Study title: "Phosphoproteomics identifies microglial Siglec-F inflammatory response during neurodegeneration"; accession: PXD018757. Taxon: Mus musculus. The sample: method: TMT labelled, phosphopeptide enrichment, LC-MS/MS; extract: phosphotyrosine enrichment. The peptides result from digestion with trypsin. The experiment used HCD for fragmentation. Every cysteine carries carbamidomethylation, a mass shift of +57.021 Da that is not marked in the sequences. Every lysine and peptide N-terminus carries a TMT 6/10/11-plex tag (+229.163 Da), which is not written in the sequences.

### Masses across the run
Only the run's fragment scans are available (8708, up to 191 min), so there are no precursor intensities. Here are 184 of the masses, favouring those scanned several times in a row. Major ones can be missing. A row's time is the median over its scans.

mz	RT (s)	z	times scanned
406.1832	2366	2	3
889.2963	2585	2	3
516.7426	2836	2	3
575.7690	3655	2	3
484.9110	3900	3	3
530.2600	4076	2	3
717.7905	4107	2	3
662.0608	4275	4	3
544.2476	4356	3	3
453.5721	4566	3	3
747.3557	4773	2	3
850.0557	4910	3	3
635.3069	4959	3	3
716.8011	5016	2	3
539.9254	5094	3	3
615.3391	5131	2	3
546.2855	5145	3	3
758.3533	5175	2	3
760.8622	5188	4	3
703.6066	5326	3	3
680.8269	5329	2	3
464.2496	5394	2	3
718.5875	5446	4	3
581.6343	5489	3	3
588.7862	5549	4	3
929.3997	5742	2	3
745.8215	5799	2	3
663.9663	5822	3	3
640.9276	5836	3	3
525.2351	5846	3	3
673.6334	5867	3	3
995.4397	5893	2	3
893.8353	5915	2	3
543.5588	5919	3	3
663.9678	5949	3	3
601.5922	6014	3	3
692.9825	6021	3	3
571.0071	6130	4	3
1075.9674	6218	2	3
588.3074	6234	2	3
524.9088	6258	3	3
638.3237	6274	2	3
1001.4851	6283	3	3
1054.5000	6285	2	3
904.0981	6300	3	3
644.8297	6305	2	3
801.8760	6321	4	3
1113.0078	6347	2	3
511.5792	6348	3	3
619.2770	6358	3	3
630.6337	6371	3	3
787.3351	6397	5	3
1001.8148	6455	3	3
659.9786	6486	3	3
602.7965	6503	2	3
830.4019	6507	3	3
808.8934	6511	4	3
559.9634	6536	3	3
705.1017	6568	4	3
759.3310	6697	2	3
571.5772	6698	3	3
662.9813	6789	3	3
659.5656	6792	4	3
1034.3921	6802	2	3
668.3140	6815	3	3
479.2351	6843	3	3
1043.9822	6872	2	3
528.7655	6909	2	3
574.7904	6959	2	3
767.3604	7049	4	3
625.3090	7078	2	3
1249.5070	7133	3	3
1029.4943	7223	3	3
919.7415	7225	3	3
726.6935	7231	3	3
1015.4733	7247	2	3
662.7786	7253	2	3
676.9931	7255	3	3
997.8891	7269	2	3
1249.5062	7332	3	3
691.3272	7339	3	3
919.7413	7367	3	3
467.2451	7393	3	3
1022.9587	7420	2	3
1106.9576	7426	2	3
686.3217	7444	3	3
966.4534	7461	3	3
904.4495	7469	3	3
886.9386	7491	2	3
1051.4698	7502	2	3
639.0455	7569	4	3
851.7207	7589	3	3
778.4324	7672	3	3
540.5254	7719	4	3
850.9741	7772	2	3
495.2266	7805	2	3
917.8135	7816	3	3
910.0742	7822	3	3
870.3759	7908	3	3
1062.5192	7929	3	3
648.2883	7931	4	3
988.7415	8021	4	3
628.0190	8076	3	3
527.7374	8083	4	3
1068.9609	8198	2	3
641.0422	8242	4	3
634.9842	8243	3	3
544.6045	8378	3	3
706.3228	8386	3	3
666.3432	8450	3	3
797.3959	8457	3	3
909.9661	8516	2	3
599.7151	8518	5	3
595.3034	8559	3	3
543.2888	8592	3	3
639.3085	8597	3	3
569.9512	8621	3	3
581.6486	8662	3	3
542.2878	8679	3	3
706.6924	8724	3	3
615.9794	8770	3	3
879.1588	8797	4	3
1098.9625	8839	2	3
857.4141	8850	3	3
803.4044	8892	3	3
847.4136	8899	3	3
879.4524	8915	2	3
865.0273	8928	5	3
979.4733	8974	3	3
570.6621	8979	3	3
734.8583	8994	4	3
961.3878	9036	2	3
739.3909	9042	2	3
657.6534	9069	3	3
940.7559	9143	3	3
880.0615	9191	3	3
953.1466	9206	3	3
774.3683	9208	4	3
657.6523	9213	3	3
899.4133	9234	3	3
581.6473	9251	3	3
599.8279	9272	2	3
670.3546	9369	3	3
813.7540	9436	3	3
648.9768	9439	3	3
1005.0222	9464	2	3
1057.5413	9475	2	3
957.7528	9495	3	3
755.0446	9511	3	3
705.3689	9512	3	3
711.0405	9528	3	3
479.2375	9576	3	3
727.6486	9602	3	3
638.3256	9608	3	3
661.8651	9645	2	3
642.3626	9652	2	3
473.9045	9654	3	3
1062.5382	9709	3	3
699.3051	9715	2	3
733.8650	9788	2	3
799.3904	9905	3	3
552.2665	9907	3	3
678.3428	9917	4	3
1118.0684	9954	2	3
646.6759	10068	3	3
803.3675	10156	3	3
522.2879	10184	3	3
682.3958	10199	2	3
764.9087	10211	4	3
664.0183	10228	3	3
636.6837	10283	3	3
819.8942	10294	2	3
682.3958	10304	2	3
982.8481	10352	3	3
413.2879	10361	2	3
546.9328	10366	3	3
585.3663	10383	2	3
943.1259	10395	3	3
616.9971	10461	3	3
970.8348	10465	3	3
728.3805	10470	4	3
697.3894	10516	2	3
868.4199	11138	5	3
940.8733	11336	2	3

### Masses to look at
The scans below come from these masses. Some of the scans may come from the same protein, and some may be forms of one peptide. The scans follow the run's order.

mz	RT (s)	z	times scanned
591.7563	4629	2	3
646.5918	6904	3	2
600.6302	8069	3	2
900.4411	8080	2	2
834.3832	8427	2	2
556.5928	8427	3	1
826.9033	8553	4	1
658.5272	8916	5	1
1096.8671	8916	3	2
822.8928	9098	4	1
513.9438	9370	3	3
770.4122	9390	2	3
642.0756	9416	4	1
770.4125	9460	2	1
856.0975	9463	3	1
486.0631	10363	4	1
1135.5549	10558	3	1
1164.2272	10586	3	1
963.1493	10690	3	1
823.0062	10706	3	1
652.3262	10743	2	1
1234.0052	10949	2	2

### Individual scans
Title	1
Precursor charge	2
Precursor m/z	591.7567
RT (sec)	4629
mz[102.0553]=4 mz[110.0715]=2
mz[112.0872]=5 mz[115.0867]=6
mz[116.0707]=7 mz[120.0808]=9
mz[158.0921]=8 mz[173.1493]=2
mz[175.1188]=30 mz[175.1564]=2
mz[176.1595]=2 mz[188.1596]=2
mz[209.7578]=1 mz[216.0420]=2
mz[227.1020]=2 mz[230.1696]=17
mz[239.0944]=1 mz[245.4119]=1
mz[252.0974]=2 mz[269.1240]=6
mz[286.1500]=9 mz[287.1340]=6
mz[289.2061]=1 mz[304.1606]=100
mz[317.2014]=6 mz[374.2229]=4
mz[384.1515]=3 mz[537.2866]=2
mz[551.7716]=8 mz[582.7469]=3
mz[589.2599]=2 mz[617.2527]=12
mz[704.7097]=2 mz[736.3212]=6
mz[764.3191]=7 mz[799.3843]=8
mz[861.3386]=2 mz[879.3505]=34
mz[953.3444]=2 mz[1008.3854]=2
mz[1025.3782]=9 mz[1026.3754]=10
Matched peaks: 175.1188: y1 +R | 304.1606: y2 +E | 317.2014: b1 +S | 374.2229: b2 +G | 617.2527: b3 +Y(+79.97) | 764.3191: b4 +F | 879.3505: b5 +D | 1008.3854: b6 +E | 158.0921: y1-NH3 | 286.1500: y2-H2O | 287.1340: y2-NH3 | 861.3386: b5-H2O | 289.2061: a1 | 589.2599: a3 | 736.3212: a4 | 582.7469: parent-H2O++ | 102.0553: immonium E | 112.0872: immonium R-NH3 | 120.0808: immonium F | 216.0420: immonium Y(ph) | 230.1696: cleaved tag
What it could be:
  SGY(+79.97)FDER	99%
Protein: Creatine kinase U-type, mitochondrial (Ckmt1, P30275)

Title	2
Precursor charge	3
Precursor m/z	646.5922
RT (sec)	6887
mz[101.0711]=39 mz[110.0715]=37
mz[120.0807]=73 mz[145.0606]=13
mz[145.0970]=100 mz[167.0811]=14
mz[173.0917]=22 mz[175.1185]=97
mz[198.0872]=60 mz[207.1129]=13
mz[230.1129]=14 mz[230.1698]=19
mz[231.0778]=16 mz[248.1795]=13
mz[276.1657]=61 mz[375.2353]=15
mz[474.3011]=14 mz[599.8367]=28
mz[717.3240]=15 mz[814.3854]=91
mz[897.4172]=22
Matched peaks: none
What it could be: no peptide assigned

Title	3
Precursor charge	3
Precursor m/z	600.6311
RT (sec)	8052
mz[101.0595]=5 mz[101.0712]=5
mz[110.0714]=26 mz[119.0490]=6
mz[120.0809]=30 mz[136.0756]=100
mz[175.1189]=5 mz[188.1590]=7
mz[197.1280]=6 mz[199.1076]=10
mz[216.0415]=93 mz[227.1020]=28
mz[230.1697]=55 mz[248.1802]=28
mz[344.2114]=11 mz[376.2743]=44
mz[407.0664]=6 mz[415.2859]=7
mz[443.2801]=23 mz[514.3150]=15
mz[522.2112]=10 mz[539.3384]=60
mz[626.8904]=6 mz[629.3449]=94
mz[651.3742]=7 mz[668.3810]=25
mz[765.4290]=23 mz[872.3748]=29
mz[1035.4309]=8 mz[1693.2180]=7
Matched peaks: 376.2743: y1 +K | 539.3384: y2 +Y | 668.3810: y3 +E | 765.4290: y4 +P | 344.2114: b1 +N | 443.2801: b2 +V | 514.3150: b3 +A | 629.3449: b4 +D | 872.3748: b5 +Y(+79.97) | 1035.4309: b6 +Y | 415.2859: a2 | 199.1076: int. PE-CO | 227.1020: int. PE | 136.0756: immonium Y | 216.0415: immonium Y(ph) | 230.1697: cleaved tag
What it could be:
  NVADY(+79.97)YPEYK	98%
Protein: V-type proton ATPase subunit d 1 (Atp6v0d1, P51863)

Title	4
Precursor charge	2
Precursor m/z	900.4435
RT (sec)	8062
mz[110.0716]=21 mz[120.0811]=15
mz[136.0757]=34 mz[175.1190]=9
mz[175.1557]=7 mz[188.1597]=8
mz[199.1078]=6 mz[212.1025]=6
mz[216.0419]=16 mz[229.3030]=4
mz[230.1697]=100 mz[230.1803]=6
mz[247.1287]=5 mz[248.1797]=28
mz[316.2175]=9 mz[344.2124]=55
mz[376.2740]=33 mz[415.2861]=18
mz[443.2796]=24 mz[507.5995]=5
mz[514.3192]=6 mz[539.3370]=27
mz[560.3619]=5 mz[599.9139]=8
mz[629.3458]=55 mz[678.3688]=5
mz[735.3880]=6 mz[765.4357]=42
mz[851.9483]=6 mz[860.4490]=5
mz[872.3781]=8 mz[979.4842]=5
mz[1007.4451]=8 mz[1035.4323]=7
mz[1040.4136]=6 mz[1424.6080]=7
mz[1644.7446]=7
The same neutral mass as scan 3, at another charge and at about the same time. Shared peaks include that scan's b2, b3, b4, b5, b6, y1, y2 and y4.
Matched peaks: 376.2740: y1 +K | 539.3370: y2 +Y | 765.4357: y4 +PE | 344.2124: b1 +N | 443.2796: b2 +V | 514.3192: b3 +A | 629.3458: b4 +D | 872.3781: b5 +Y(+79.97) | 1035.4323: b6 +Y | 1424.6080: b9 +PEY | 316.2175: a1 | 415.2861: a2 | 1007.4451: a6 | 136.0757: immonium Y | 216.0419: immonium Y(ph) | 230.1697: cleaved tag
What it could be:
  NVADY(+79.97)YPEYK	95%
Protein: V-type proton ATPase subunit d 1 (Atp6v0d1, P51863)

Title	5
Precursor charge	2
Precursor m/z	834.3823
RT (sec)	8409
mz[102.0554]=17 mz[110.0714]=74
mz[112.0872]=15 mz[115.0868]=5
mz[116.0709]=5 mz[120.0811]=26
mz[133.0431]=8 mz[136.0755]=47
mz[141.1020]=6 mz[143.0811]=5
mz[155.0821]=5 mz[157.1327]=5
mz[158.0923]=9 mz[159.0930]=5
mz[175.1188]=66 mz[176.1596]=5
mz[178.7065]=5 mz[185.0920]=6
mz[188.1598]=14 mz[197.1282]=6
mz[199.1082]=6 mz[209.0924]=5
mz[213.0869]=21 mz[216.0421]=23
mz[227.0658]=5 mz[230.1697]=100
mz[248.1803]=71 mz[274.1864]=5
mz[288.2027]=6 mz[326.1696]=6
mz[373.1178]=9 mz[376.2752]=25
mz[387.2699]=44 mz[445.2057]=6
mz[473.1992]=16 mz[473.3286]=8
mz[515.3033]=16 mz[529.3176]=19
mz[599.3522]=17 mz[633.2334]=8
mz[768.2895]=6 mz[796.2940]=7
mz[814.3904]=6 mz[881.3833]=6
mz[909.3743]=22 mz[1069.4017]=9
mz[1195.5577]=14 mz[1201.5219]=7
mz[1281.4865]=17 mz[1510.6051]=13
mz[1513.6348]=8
Matched peaks: 175.1188: y1 +R | 274.1864: y2 +V | 387.2699: y3 +I | 599.3522: y5 +PD | 1195.5577: y9 | 473.1992: b1 +Y(+79.97) | 633.2334: b2 +C | 796.2940: b3 +Y | 909.3743: b4 +I | 1069.4017: b5 +C | 1281.4865: b7 +PD | 158.0923: y1-NH3 | 445.2057: a1 | 768.2895: a3 | 881.3833: a4 | 326.1696: int. PDI | 373.1178: int. CPD | 112.0872: immonium R-NH3 | 133.0431: immonium C(cam) | 136.0755: immonium Y | 216.0421: immonium Y(ph) | 230.1697: cleaved tag
What it could be:
  Y(+79.97)CYICPDIVR	99%
Protein: Actin-related protein 3B (Actr3b, Q641P0)

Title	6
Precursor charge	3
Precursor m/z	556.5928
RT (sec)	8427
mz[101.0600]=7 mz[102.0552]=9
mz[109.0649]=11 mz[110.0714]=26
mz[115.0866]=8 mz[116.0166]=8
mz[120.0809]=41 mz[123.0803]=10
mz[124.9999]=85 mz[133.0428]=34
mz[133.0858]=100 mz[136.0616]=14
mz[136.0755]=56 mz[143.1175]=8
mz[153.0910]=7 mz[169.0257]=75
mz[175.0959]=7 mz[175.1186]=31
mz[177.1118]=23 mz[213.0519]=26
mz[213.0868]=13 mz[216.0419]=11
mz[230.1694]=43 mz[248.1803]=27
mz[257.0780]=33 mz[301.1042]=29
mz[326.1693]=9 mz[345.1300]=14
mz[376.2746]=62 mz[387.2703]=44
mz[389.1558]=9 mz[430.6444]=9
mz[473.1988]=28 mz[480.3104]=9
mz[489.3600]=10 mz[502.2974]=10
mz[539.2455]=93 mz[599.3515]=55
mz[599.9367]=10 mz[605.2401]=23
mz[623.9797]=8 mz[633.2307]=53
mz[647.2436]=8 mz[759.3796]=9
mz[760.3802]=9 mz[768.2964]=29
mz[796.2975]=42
Same neutral mass as scan 5, in a different charge state and at about the same time. Recurring here: scan 5's b1, b2, b3, y1, y3 and y5.
Matched peaks: 175.1186: y1 +R | 387.2703: y3 +IV | 502.2974: y4 +D | 599.3515: y5 +P | 759.3796: y6 +C | 473.1988: b1 +Y(+79.97) | 633.2307: b2 +C | 796.2975: b3 +Y | 605.2401: a2 | 768.2964: a3 | 326.1693: int. PDI | 133.0428: immonium C(cam) | 136.0755: immonium Y | 216.0419: immonium Y(ph) | 230.1694: cleaved tag
What it could be:
  Y(+79.97)CYICPDIVR	99%
Protein: Actin-related protein 3B (Actr3b, Q641P0)

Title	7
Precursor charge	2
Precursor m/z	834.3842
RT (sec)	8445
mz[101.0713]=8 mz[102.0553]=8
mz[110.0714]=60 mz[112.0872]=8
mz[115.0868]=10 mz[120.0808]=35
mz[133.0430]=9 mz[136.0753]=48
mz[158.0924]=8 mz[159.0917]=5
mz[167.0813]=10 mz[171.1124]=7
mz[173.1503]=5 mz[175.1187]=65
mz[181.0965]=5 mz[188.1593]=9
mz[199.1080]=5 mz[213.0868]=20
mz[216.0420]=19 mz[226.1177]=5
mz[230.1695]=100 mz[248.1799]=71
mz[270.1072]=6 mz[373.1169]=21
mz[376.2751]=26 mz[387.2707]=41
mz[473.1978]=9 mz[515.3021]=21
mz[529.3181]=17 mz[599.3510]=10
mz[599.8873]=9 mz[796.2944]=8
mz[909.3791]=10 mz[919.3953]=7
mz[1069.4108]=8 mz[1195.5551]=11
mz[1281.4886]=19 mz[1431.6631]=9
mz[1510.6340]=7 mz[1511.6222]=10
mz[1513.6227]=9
The same neutral mass as scan 6, at another charge and at about the same time. Shared peaks include scan 6's b1, b3, y1, y3 and y5.
Matched peaks: 175.1187: y1 +R | 387.2707: y3 +IV | 599.3510: y5 +PD | 1195.5551: y9 | 473.1978: b1 +Y(+79.97) | 796.2944: b3 +CY | 909.3791: b4 +I | 1069.4108: b5 +C | 1281.4886: b7 +PD | 158.0924: y1-NH3 | 373.1169: int. CPD | 112.0872: immonium R-NH3 | 133.0430: immonium C(cam) | 136.0753: immonium Y | 216.0420: immonium Y(ph) | 230.1695: cleaved tag
What it could be:
  Y(+79.97)CYICPDIVR	85%
  YCY(+79.97)ICPDIVR	15%
Protein: Actin-related protein 3B (Actr3b, Q641P0)

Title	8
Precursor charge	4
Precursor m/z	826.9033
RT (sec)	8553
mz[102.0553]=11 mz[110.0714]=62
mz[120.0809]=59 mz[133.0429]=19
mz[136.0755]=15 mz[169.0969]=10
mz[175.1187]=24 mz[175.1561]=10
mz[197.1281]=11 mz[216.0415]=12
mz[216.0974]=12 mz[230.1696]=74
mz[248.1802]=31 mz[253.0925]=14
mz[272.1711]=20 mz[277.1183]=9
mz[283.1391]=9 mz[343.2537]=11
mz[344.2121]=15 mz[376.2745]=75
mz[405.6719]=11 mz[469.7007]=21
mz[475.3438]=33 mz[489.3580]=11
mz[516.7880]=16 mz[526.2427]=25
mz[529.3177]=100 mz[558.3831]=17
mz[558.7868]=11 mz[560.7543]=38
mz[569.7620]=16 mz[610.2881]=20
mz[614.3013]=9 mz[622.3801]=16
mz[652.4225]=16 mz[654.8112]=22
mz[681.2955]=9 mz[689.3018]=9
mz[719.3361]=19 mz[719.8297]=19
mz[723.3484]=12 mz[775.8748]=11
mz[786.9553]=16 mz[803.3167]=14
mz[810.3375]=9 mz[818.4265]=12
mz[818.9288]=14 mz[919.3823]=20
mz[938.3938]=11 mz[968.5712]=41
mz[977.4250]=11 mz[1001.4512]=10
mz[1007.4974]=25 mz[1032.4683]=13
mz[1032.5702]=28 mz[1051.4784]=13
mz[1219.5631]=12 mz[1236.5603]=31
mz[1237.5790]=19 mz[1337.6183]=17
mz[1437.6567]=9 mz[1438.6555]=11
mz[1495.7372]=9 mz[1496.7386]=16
Matched peaks: 376.2745: y1 +K | 475.3438: y2 +V | 622.3801: y3 +M(+15.99) | 1032.5702: y7 | 516.7880: y7++ | 681.2955: b3 +AY(+79.97)H | 810.3375: b4 +E | 405.6719: b4++ | 938.3938: b5 +Q | 469.7007: b5++ | 1051.4784: b6 +L | 526.2427: b6++ | 569.7620: b7++ +S | 1237.5790: b8 +V | 654.8112: b9++ +A | 1437.6567: b10 +E | 719.3361: b10++ | 775.8748: b11++ +I | 558.3831: y3-CH4SO | 968.5712: y7-CH4SO | 560.7543: b7-H2O++ | 1219.5631: b8-H2O | 610.2881: b8-H2O++ | 169.0969: int. PA | 216.0974: int. TN | 277.1183: int. FE | 283.1391: int. PAN | 102.0553: immonium E | 110.0714: immonium H | 120.0809: immonium F | 133.0429: immonium C(cam) | 136.0755: immonium Y | 216.0415: immonium Y(ph) | 230.1696: cleaved tag | 1438.6555: b10 M+1
What it could be:
  AY(+79.97)HEQLSVAEITNACFEPANQM(+15.99)VK	99%
Protein: Tubulin alpha-1A chain (Tuba1a, P68369) (or a close relative)

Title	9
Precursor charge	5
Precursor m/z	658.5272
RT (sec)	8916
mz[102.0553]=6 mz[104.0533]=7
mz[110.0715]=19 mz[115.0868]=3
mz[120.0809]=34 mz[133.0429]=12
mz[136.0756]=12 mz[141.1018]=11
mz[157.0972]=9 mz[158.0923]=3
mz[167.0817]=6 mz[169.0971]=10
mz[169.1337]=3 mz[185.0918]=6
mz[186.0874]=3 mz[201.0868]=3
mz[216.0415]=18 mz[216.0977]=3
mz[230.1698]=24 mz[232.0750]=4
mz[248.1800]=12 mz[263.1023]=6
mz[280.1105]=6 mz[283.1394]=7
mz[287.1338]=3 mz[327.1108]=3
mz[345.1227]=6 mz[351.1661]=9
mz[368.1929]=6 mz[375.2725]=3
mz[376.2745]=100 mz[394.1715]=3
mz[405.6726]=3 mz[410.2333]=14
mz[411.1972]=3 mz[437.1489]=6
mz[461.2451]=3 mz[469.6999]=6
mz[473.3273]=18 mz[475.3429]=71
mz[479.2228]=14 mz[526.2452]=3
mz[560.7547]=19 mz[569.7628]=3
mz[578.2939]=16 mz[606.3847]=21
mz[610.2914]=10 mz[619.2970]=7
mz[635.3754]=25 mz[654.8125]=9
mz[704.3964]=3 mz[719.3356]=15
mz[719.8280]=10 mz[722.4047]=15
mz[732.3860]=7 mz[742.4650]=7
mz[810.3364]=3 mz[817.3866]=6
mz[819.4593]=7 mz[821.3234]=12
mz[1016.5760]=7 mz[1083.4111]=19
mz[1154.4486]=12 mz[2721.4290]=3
Against scan 8, the neutral mass is about 15.98 Da lighter. Recurring here: that scan's b4++, b5++, b6++, b7++, b9++, b10++, y1 and y2. Shifted by that mass: scan 8's y3 to 606.3847, y7 to 1016.5760.
Matched peaks: 376.2745: y1 +K | 475.3429: y2 +V | 606.3847: y3 +M | 1016.5760: y7 | 810.3364: b4 | 405.6726: b4++ | 469.6999: b5++ +Q | 526.2452: b6++ +L | 569.7628: b7++ +S | 619.2970: b8++ +V | 654.8125: b9++ +A | 719.3356: b10++ +E | 560.7547: b7-H2O++ | 610.2914: b8-H2O++ | 817.3866: b12-H2O++ | 141.1018: int. PA-CO | 158.0923: int. NA-CO | 169.0971: int. PA | 186.0874: int. NA | 201.0868: int. AE | 216.0977: int. TN | 232.0750: int. AC | 283.1394: int. PAN | 287.1338: int. TNA | 411.1972: int. PANQ | 437.1489: int. CFE | 102.0553: immonium E | 104.0533: immonium M | 110.0715: immonium H | 120.0809: immonium F | 133.0429: immonium C(cam) | 136.0756: immonium Y | 216.0415: immonium Y(ph) | 230.1698: cleaved tag
What it could be:
  AY(+79.97)HEQLSVAEITNACFEPANQMVK	90%
Protein: Tubulin alpha-1A chain (Tuba1a, P68369) (or a close relative)

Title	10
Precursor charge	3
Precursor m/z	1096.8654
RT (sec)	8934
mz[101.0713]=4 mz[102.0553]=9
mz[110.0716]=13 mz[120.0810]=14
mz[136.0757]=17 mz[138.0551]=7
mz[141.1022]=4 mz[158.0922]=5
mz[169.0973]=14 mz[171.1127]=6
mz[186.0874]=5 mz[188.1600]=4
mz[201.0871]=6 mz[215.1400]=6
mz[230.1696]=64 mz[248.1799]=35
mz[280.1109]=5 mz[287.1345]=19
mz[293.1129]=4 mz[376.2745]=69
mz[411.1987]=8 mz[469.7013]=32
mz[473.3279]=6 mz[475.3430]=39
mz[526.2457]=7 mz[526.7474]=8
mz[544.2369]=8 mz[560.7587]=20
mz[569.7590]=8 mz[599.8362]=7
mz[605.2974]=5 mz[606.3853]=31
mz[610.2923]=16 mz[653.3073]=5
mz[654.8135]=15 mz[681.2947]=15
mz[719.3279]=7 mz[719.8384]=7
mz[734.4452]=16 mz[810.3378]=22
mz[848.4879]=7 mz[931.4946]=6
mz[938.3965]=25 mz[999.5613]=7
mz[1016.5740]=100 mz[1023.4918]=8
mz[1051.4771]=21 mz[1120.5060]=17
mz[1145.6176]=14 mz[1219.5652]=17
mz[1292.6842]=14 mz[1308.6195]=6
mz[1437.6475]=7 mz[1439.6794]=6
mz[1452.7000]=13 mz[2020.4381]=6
Same neutral mass as scan 9, in a different charge state and at about the same time. Shared peaks include scan 9's b6++, b7++, b9++, b10++, y1, y2, y3 and y7.
Matched peaks: 376.2745: y1 +K | 475.3430: y2 +V | 606.3853: y3 +M | 734.4452: y4 +Q | 848.4879: y5 +N | 1016.5740: y7 +PA | 1145.6176: y8 +E | 1292.6842: y9 +F | 1452.7000: y10 +C | 544.2369: b2 +AY(+79.97) | 681.2947: b3 +H | 810.3378: b4 +E | 938.3965: b5 +Q | 469.7013: b5++ | 1051.4771: b6 +L | 526.2457: b6++ | 569.7590: b7++ +S | 1308.6195: b9 +VA | 654.8135: b9++ | 1437.6475: b10 +E | 719.3279: b10++ | 1120.5060: b7-H2O | 560.7587: b7-H2O++ | 1219.5652: b8-H2O | 610.2923: b8-H2O++ | 653.3073: a3 | 141.1022: int. PA-CO | 158.0922: int. NA-CO | 169.0973: int. PA | 171.1127: int. VA | 186.0874: int. NA | 201.0871: int. AE | 215.1400: int. IT | 287.1345: int. TNA | 411.1987: int. PANQ | 101.0713: immonium Q | 102.0553: immonium E | 110.0716: immonium H | 120.0810: immonium F | 136.0757: immonium Y | 230.1696: cleaved tag | 526.7474: b6++ M+1
What it could be:
  AY(+79.97)HEQLSVAEITNACFEPANQMVK	99%
Protein: Tubulin alpha-1A chain (Tuba1a, P68369) (or a close relative)

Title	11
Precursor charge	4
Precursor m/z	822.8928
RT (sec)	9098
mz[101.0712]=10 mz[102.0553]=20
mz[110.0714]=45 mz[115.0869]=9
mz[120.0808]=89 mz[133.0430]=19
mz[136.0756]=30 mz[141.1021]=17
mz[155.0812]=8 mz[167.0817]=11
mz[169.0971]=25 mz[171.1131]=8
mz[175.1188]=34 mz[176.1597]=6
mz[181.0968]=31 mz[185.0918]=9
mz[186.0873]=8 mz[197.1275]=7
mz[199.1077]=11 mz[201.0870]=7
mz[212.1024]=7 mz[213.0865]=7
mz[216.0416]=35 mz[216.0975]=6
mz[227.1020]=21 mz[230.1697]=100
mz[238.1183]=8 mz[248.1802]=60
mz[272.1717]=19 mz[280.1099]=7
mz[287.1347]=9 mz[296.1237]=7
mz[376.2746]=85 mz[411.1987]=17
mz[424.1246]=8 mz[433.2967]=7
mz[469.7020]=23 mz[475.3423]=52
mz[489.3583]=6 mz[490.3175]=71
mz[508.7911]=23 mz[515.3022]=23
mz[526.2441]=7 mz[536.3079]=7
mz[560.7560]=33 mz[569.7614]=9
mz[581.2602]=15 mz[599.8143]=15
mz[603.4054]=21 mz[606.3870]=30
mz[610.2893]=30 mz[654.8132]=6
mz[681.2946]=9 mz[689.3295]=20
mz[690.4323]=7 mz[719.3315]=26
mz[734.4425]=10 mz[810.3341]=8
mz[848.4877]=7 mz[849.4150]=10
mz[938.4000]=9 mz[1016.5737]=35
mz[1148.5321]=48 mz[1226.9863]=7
The same neutral mass as scan 10, at another charge, but 3 min later. Recurring here: that scan's b9++, b10++, y1, y2, y3, y4, y5 and y7.
Matched peaks: 376.2746: y1 +K | 475.3423: y2 +V | 606.3870: y3 +M | 734.4425: y4 +Q | 848.4877: y5 +N | 1016.5737: y7 +PA | 508.7911: y7++ | 681.2946: b3 +AY(+79.97)H | 810.3341: b4 +E | 938.4000: b5 +Q | 469.7020: b5++ | 526.2441: b6++ +L | 569.7614: b7++ +S | 654.8132: b9++ +VA | 719.3315: b10++ +E | 560.7560: b7-H2O++ | 610.2893: b8-H2O++ | 141.1021: int. PA-CO | 169.0971: int. PA | 171.1131: int. VA | 186.0873: int. NA | 199.1077: int. EP-CO | 201.0870: int. AE | 216.0975: int. TN | 227.1020: int. EP | 287.1347: int. TNA | 411.1987: int. PANQ | 101.0712: immonium Q | 102.0553: immonium E | 110.0714: immonium H | 120.0808: immonium F | 133.0430: immonium C(cam) | 136.0756: immonium Y | 216.0416: immonium Y(ph) | 230.1697: cleaved tag
What it could be:
  AY(+79.97)HEQLSVAEITNACFEPANQMVK	90%
Protein: Tubulin alpha-1A chain (Tuba1a, P68369) (or a close relative)

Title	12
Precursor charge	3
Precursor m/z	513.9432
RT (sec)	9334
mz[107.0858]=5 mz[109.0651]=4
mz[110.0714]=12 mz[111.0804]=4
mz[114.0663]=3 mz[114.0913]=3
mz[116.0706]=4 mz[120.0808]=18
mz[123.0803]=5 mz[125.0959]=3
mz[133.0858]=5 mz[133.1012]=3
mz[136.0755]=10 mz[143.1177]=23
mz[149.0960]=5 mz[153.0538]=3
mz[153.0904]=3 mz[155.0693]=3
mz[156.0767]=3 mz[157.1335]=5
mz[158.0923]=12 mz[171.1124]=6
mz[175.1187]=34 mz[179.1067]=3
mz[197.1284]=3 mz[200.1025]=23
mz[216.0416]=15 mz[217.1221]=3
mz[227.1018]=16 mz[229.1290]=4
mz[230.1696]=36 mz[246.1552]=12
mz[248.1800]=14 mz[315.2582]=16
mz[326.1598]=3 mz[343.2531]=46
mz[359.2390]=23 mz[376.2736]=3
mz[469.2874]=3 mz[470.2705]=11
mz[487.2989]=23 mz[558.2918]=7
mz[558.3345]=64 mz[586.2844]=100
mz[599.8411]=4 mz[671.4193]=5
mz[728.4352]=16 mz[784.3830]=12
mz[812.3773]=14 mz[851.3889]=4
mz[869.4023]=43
Matched peaks: 175.1187: y1 +R | 246.1552: y2 +A | 359.2390: y3 +L | 487.2989: y4 +Q | 558.3345: y5 +A | 671.4193: y6 +L | 728.4352: y7 +G | 343.2531: b1 +L | 586.2844: b2 +Y(+79.97) | 812.3773: b4 +PE | 869.4023: b5 +G | 158.0923: y1-NH3 | 229.1290: y2-NH3 | 469.2874: y4-H2O | 470.2705: y4-NH3 | 851.3889: b5-H2O | 315.2582: a1 | 558.2918: a2 | 784.3830: a4 | 143.1177: int. GL-CO | 171.1124: int. GL | 200.1025: int. AQ | 227.1018: int. PE | 136.0755: immonium Y | 216.0416: immonium Y(ph) | 230.1696: cleaved tag
What it could be:
  LY(+79.97)PEGLAQLAR	99%
Protein: V-type proton ATPase subunit d 1 (Atp6v0d1, P51863)

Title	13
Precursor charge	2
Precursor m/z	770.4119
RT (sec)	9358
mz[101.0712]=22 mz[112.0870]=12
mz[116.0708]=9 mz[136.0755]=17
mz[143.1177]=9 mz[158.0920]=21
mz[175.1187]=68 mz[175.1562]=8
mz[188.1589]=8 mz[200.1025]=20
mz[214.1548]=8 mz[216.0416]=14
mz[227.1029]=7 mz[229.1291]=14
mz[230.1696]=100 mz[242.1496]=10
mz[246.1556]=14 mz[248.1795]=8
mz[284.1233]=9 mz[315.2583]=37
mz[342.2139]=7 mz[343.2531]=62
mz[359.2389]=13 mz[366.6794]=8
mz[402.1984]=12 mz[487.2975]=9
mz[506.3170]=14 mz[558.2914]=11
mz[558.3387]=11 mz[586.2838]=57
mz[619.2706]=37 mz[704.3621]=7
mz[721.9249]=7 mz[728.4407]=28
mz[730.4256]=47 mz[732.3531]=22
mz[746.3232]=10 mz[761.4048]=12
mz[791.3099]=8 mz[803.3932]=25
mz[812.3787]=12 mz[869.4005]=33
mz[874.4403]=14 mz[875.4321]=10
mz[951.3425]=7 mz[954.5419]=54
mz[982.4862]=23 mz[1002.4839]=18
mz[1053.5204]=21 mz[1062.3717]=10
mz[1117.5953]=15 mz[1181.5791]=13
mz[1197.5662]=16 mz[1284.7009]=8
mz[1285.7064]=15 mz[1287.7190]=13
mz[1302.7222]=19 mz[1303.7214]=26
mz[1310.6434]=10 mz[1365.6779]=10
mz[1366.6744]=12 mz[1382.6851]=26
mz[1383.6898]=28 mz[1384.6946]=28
The same neutral mass as scan 12, at another charge and at about the same time. The peaks in common include that scan's b4, b5, y1, y2, y3, y4, y5 and y7.
Matched peaks: 175.1187: y1 +R | 246.1556: y2 +A | 359.2389: y3 +L | 487.2975: y4 +Q | 558.3387: y5 +A | 728.4407: y7 +GL | 954.5419: y9 +PE | 1197.5662: y10 +Y(+79.97) | 343.2531: b1 +L | 586.2838: b2 +Y(+79.97) | 812.3787: b4 +PE | 869.4005: b5 +G | 982.4862: b6 +L | 1053.5204: b7 +A | 1181.5791: b8 +Q | 158.0920: y1-NH3 | 229.1291: y2-NH3 | 342.2139: y3-NH3 | 315.2583: a1 | 558.2914: a2 | 761.4048: parent-H2O++ | 200.1025: int. AQ | 214.1548: int. QL-CO | 227.1029: int. PE | 242.1496: int. QL | 284.1233: int. PEG | 101.0712: immonium Q | 112.0870: immonium R-NH3 | 136.0755: immonium Y | 216.0416: immonium Y(ph) | 230.1696: cleaved tag
What it could be:
  LY(+79.97)PEGLAQLAR	99%
Protein: V-type proton ATPase subunit d 1 (Atp6v0d1, P51863)

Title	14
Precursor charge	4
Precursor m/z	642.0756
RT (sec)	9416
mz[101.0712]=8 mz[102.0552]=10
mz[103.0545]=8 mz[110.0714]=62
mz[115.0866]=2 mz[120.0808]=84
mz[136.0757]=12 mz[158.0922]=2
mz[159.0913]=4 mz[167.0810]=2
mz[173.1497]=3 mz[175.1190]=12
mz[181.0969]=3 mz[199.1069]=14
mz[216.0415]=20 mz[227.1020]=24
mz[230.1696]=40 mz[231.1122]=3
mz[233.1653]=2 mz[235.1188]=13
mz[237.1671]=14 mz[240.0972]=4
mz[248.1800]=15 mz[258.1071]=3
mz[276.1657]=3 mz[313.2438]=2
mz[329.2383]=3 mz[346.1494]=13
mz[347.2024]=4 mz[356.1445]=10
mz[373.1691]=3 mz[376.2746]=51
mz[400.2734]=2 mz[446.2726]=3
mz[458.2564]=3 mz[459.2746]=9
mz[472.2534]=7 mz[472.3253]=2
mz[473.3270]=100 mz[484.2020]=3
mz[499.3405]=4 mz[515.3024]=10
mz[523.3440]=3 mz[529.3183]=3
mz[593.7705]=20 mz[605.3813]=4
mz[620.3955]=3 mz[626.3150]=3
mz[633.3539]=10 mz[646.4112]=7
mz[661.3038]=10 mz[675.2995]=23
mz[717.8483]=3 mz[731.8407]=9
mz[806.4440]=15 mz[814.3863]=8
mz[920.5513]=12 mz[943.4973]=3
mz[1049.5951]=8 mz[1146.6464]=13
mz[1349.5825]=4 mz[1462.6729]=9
Matched peaks: 376.2746: y1 +K | 473.3270: y2 +P | 237.1671: y2++ | 620.3955: y3 +F | 329.2383: b1 +V | 499.3405: b3 +LG | 646.4112: b4 +F | 806.4440: b5 +C | 943.4973: b6 +H | 472.2534: b6++ | 593.7705: b7++ +Y(+79.97) | 1349.5825: b8 +Y | 675.2995: b8++ | 1462.6729: b9 +L | 731.8407: b9++ | 199.1069: int. PE-CO | 227.1020: int. PE | 240.0972: int. EQ-H2O | 258.1071: int. EQ | 356.1445: int. PEE | 484.2020: int. PEEQ | 101.0712: immonium Q | 102.0552: immonium E | 110.0714: immonium H | 120.0808: immonium F | 136.0757: immonium Y | 216.0415: immonium Y(ph) | 230.1696: cleaved tag
What it could be:
  VLGFCHY(+79.97)YLPEEQFPK	90%
  VLGFCHYY(+79.97)LPEEQFPK	5%
Protein: Sodium/potassium-transporting ATPase subunit alpha-3 (Atp1a3, Q6PIC6)

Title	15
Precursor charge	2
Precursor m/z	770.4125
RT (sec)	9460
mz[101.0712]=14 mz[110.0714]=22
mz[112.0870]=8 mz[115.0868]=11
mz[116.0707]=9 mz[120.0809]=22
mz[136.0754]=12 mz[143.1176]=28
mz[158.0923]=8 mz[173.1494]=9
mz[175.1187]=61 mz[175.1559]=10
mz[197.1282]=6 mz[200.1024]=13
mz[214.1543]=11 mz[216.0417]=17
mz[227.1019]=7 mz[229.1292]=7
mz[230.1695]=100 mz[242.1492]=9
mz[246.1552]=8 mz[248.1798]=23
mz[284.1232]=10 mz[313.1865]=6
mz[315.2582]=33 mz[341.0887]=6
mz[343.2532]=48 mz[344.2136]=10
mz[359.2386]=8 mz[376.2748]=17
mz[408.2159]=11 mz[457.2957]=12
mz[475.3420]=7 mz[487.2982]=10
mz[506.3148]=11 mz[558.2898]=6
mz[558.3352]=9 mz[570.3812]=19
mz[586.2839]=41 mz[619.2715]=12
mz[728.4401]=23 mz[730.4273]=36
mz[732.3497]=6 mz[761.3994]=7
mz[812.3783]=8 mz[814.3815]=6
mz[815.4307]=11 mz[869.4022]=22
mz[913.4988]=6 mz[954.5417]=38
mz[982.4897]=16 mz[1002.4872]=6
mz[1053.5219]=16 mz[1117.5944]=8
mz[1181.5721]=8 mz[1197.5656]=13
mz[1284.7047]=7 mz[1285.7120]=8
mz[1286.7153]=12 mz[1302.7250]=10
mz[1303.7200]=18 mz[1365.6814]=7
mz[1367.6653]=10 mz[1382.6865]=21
The same precursor as scan 13, but 2 min later. The peaks in common include scan 13's y1, y2, y3, y4, y5, y7, y9 and y10.
Matched peaks: 175.1187: y1 +R | 246.1552: y2 +A | 359.2386: y3 +L | 487.2982: y4 +Q | 558.3352: y5 +A | 728.4401: y7 +GL | 954.5417: y9 +PE | 1197.5656: y10 +Y(+79.97) | 343.2532: b1 +L | 586.2839: b2 +Y(+79.97) | 812.3783: b4 +PE | 869.4022: b5 +G | 982.4897: b6 +L | 1053.5219: b7 +A | 1181.5721: b8 +Q | 158.0923: y1-NH3 | 229.1292: y2-NH3 | 315.2582: a1 | 558.2898: a2 | 761.3994: parent-H2O++ | 200.1024: int. AQ | 214.1543: int. QL-CO | 227.1019: int. PE | 242.1492: int. QL | 284.1232: int. PEG | 313.1865: int. LAQ | 341.0887: int. Y(+79.97)P | 101.0712: immonium Q | 112.0870: immonium R-NH3 | 136.0754: immonium Y | 216.0417: immonium Y(ph) | 230.1695: cleaved tag
What it could be:
  LY(+79.97)PEGLAQLAR	99%
Protein: V-type proton ATPase subunit d 1 (Atp6v0d1, P51863)

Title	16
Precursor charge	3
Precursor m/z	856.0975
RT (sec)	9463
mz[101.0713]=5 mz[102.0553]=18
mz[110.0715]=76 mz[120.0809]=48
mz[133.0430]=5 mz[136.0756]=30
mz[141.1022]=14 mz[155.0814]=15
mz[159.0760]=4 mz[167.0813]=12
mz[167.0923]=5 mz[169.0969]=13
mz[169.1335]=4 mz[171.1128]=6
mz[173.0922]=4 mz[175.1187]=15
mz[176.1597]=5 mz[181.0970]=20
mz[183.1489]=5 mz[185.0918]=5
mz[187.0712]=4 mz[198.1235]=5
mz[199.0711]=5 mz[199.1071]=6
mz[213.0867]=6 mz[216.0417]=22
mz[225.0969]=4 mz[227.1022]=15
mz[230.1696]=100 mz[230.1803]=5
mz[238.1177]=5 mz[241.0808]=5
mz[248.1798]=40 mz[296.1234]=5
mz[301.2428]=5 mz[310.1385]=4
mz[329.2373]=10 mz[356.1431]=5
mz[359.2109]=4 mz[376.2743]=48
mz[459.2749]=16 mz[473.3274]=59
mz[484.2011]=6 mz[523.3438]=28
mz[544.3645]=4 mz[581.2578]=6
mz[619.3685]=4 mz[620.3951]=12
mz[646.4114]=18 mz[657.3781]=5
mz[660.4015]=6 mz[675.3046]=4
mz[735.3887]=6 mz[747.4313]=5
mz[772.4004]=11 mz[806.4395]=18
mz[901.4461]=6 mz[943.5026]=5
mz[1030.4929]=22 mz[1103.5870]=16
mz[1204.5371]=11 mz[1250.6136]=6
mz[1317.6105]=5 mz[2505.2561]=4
Matched peaks: 376.2743: y1 +K | 473.3274: y2 +P | 620.3951: y3 +F | 1103.5870: y7 | 329.2373: b1 +V | 646.4114: b4 +LGF | 806.4395: b5 +C | 943.5026: b6 +H | 675.3046: b8++ +YY(+79.97) | 301.2428: a1 | 356.1431: int. PEE | 484.2011: int. PEEQ | 101.0713: immonium Q | 102.0553: immonium E | 110.0715: immonium H | 120.0809: immonium F | 133.0430: immonium C(cam) | 136.0756: immonium Y | 216.0417: immonium Y(ph) | 230.1696: cleaved tag
What it could be:
  VLGFCHYY(+79.97)LPEEQFPK selected as M+1	50%
  VLGFCHY(+79.97)YLPEEQFPK selected as M+1	45%
Protein: Sodium/potassium-transporting ATPase subunit alpha-3 (Atp1a3, Q6PIC6)

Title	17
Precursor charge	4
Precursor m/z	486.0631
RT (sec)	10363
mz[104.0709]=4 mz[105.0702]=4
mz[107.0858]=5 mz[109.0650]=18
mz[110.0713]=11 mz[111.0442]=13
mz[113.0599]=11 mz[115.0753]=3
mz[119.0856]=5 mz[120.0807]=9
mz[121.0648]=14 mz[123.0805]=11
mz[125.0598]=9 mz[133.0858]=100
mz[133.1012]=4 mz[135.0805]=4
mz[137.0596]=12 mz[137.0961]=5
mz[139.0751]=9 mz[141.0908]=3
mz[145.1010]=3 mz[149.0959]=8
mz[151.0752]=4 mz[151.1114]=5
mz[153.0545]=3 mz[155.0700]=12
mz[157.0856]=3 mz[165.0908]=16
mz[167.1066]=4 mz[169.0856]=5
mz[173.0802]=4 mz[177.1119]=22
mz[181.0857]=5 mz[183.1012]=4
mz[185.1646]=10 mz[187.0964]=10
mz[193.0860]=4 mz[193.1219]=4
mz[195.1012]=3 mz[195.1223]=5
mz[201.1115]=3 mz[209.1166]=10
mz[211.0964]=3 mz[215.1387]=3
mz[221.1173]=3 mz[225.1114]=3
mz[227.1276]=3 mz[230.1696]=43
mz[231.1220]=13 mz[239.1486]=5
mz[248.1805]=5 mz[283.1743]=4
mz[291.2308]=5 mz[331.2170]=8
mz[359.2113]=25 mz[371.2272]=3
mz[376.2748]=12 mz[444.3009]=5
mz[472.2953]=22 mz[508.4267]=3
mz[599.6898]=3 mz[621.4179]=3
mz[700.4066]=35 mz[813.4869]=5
Matched peaks: 376.2748: y1 +K | 621.4179: y8++ | 359.2113: b1 +E | 472.2953: b2 +I | 700.4066: b4 +ID | 813.4869: b5 +L | 331.2170: a1 | 444.3009: a2 | 230.1696: cleaved tag
What it could be:
  EIIDLVLDRIRK	90%
Protein: Tubulin alpha-1A chain (Tuba1a, P68369) (or a close relative)

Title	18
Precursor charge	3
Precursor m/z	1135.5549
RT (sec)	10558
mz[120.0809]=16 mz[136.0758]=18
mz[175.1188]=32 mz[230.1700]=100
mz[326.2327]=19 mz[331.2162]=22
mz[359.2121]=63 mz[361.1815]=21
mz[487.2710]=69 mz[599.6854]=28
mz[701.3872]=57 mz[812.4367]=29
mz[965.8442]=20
Matched peaks: 175.1188: y1 +R | 361.1815: y3 +GE | 701.3872: y7 | 359.2121: b1 +E | 487.2710: b2 +Q | 812.4367: b5 +PLD | 331.2162: a1 | 120.0809: immonium F | 136.0758: immonium Y | 230.1700: cleaved tag
What it could be:
  EQPLDEEMKEAFQNAY(+79.97)LELGGLGER	90%
Protein: Sodium/potassium-transporting ATPase subunit alpha-3 (Atp1a3, Q6PIC6)

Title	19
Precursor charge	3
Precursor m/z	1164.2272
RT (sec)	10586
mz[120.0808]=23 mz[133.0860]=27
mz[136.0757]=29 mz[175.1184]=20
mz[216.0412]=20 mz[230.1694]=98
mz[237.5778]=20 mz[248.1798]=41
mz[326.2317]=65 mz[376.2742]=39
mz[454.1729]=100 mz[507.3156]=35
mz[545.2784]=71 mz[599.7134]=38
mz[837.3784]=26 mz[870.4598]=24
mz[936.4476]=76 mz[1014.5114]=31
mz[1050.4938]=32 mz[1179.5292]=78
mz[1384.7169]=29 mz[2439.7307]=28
Matched peaks: 376.2742: y1 +K | 507.3156: y2 +M | 870.4598: y5 +AEY | 1014.5114: y7 +GS | 545.2784: b3 +AED | 837.3784: b5 +EY | 936.4476: b6 +V | 1050.4938: b7 +N | 1179.5292: b8 +E | 454.1729: int. PLY(+79.97) | 120.0808: immonium F | 136.0757: immonium Y | 216.0412: immonium Y(ph) | 230.1694: cleaved tag
What it could be:
  AEDEYVNEPLY(+79.97)LNTFANALGSAEYMK	80%
  AEDEYVNEPLYLNT(+79.97)FANALGSAEYMK	5%
Protein: Receptor tyrosine-protein kinase erbB-4 (Erbb4, Q61527)

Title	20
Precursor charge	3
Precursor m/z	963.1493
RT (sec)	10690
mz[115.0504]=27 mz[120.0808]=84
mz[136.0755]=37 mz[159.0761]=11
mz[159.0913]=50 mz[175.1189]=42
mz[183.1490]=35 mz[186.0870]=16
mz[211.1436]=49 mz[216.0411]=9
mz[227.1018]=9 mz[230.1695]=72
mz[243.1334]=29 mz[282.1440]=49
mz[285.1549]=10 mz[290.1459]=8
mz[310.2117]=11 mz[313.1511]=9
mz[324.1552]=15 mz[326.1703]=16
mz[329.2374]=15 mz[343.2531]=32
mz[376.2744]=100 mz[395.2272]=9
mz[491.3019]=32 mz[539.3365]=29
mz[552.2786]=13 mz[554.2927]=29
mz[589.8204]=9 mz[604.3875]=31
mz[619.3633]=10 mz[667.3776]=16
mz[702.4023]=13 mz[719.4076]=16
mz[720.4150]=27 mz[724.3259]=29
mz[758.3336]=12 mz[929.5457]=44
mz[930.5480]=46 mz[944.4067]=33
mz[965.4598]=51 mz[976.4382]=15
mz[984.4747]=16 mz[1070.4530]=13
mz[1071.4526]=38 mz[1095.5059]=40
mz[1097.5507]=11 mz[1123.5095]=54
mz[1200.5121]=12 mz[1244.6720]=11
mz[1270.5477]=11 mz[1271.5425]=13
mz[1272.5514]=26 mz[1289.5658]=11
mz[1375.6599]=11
Matched peaks: 376.2744: y1 +K | 491.3019: y2 +D | 604.3875: y3 +I | 719.4076: y4 +D | 929.5457: y6 +PI | 329.2374: b1 +V | 758.3336: b4 +GEY(+79.97) | 944.4067: b5 +W | 1270.5477: b8-H2O | 326.1703: int. PID | 136.0755: immonium Y | 159.0913: immonium W | 216.0411: immonium Y(ph) | 230.1695: cleaved tag | 930.5480: y6 M+1 | 1271.5425: b8-H2O M+1
What it could be:
  VGEY(+79.97)WWSAILEGEEPIDIDK	90%
Protein: NudC domain-containing protein 3 (Nudcd3, Q8R1N4)

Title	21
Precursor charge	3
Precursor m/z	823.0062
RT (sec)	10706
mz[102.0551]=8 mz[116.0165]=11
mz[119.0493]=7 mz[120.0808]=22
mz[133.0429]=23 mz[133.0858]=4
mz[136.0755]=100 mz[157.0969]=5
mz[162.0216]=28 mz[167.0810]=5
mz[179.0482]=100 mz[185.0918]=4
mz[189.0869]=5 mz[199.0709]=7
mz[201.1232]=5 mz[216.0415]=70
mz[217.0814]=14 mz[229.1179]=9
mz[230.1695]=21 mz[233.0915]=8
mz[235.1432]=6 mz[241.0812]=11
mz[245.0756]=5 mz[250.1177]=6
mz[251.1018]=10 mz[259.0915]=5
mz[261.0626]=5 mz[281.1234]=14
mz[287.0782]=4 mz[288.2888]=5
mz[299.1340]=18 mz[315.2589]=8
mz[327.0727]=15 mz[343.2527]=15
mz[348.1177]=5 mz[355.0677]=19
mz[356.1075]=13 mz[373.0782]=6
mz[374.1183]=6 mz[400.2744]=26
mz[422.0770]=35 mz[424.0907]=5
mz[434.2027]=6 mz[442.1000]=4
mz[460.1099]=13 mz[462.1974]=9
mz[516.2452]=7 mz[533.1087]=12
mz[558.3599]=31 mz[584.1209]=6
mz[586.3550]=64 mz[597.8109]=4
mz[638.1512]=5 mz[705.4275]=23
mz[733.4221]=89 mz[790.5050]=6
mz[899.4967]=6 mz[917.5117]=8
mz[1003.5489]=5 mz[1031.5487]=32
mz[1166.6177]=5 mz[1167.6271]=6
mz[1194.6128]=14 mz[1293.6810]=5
Matched peaks: 179.0482: y1 +C | 422.0770: y2 +Y(+79.97) | 638.1512: y4 +SE | 343.2527: b1 +I | 400.2744: b2 +G | 586.3550: b3 +W | 733.4221: b4 +F | 917.5117: b6 +PS | 1031.5487: b7 +N | 1194.6128: b8 +Y | 1293.6810: b9 +V | 533.1087: y3-H2O | 899.4967: b6-H2O | 315.2589: a1 | 558.3599: a3 | 705.4275: a4 | 1003.5489: a7 | 1166.6177: a8 | 157.0969: int. PS-CO | 167.0810: int. PS-H2O | 185.0918: int. PS | 189.0869: int. SE-CO | 199.0709: int. SE-H2O | 201.1232: int. VE-CO | 217.0814: int. SE | 229.1179: int. VE | 233.0915: int. YS-H2O | 241.0812: int. EE-H2O | 245.0756: int. ED | 251.1018: int. YS | 259.0915: int. EE | 281.1234: int. PSN-H2O | 299.1340: int. PSN | 355.0677: int. EY(+79.97)-H2O | 356.1075: int. EED-H2O | 373.0782: int. EY(+79.97) | 374.1183: int. EED | 442.1000: int. SEY(+79.97)-H2O | 460.1099: int. SEY(+79.97) | 462.1974: int. PSNY | 102.0551: immonium E | 120.0808: immonium F | 133.0429: immonium C(cam) | 136.0755: immonium Y | 216.0415: immonium Y(ph) | 230.1695: cleaved tag | 1167.6271: a8 M+1
What it could be:
  IGWFPSNYVEEDYSEY(+79.97)C	99%
Protein: Proto-oncogene vav (Vav1, P27870)

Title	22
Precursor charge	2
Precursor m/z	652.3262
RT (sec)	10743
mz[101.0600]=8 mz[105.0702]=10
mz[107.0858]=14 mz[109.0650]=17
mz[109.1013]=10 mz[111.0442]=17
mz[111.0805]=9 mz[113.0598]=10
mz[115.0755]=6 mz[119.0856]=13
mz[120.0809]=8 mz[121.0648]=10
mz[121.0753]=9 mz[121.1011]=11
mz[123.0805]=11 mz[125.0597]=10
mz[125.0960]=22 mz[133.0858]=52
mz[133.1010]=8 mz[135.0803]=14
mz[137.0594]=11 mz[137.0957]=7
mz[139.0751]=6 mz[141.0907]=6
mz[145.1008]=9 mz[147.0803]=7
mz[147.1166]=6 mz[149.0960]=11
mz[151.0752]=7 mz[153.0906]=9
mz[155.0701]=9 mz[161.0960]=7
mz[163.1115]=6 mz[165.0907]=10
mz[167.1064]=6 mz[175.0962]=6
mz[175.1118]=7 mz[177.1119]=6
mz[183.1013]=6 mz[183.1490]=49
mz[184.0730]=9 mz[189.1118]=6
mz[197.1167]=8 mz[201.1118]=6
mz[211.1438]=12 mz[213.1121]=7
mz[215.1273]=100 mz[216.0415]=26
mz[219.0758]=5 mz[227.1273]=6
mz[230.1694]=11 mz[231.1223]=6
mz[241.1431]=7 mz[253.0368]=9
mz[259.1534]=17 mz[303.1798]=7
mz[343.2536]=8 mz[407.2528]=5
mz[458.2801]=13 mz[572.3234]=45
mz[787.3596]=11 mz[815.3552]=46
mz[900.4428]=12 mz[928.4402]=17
Matched peaks: 343.2536: b1 +I | 458.2801: b2 +D | 572.3234: b3 +N | 815.3552: b4 +Y(+79.97) | 928.4402: b5 +I | 787.3596: a4 | 900.4428: a5 | 120.0809: immonium F | 216.0415: immonium Y(ph) | 230.1694: cleaved tag
What it could be:
  IDNY(+79.97)IPIF	90%
Protein: V-type proton ATPase subunit d 1 (Atp6v0d1, P51863)

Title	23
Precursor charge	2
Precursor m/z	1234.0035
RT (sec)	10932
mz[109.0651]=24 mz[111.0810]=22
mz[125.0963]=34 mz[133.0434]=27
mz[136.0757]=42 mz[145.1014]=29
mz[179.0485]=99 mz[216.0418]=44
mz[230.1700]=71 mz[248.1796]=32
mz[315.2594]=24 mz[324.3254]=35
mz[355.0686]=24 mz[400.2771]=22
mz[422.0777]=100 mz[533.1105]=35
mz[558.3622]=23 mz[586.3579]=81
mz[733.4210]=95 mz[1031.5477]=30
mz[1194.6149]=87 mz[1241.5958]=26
The same neutral mass as scan 21, in a different charge state, but 4 min later. The peaks in common include that scan's b2, b3, b4, b7, b8, y1 and y2.
Matched peaks: 179.0485: y1 +C | 422.0777: y2 +Y(+79.97) | 400.2771: b2 +IG | 586.3579: b3 +W | 733.4210: b4 +F | 1031.5477: b7 +PSN | 1194.6149: b8 +Y | 533.1105: y3-H2O | 315.2594: a1 | 558.3622: a3 | 133.0434: immonium C(cam) | 136.0757: immonium Y | 216.0418: immonium Y(ph) | 230.1700: cleaved tag
What it could be:
  IGWFPSNYVEEDYSEY(+79.97)C	90%
Protein: Proto-oncogene vav (Vav1, P27870)

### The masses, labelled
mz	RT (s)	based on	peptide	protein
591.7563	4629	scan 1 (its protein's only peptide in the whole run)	SGY(+79.97)FDER	Ckmt1 (rests on one peptide)
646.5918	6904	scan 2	not assigned	-
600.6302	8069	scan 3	NVADY(+79.97)YPEYK	Atp6v0d1
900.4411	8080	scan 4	NVADY(+79.97)YPEYK	Atp6v0d1
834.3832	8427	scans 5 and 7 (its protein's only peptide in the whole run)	Y(+79.97)CYICPDIVR	Actr3b (rests on one peptide)
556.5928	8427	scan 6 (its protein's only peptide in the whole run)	Y(+79.97)CYICPDIVR	Actr3b (rests on one peptide)
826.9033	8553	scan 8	AY(+79.97)HEQLSVAEITNACFEPANQM(+15.99)VK	Tuba1a (or a close relative)
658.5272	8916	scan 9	AY(+79.97)HEQLSVAEITNACFEPANQMVK	Tuba1a (or a close relative)
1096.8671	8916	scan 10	AY(+79.97)HEQLSVAEITNACFEPANQMVK	Tuba1a (or a close relative)
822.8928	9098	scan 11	AY(+79.97)HEQLSVAEITNACFEPANQMVK	Tuba1a (or a close relative)
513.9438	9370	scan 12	LY(+79.97)PEGLAQLAR	Atp6v0d1
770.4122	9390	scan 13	LY(+79.97)PEGLAQLAR	Atp6v0d1
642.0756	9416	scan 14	VLGFCHY(+79.97)YLPEEQFPK (site uncertain)	Atp1a3
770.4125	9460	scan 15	LY(+79.97)PEGLAQLAR	Atp6v0d1
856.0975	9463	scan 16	VLGFCHYY(+79.97)LPEEQFPK selected as M+1 (site uncertain)	Atp1a3
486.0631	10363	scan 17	EIIDLVLDRIRK	Tuba1a (or a close relative)
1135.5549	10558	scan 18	EQPLDEEMKEAFQNAY(+79.97)LELGGLGER	Atp1a3
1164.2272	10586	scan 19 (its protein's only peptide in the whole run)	AEDEYVNEPLY(+79.97)LNTFANALGSAEYMK (site uncertain)	Erbb4 (rests on one peptide)
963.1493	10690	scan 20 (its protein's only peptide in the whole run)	VGEY(+79.97)WWSAILEGEEPIDIDK	Nudcd3 (rests on one peptide)
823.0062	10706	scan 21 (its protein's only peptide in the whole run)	IGWFPSNYVEEDYSEY(+79.97)C	Vav1 (rests on one peptide)
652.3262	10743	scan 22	IDNY(+79.97)IPIF	Atp6v0d1
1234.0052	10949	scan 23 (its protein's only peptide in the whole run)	IGWFPSNYVEEDYSEY(+79.97)C	Vav1 (rests on one peptide)

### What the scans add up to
- Scans 3, 4, 12, 13, 15 and 22: 3 peptides of V-type proton ATPase subunit d 1 (Atp6v0d1, P51863). These scans cover residues 247-257, 266-275 and 344-351 of its 351 residues.
- Scans 8, 9, 10, 11 and 17: 2 peptides of Tubulin alpha-1A chain (Tuba1a, P68369). These scans cover residues 113-124 and 281-304 of its 451 residues. Each could also come from a close relative.
- Scans 14, 16 and 18: 2 peptides of Sodium/potassium-transporting ATPase subunit alpha-3 (Atp1a3, Q6PIC6). These scans cover residues 517-557 of its 1013 residues.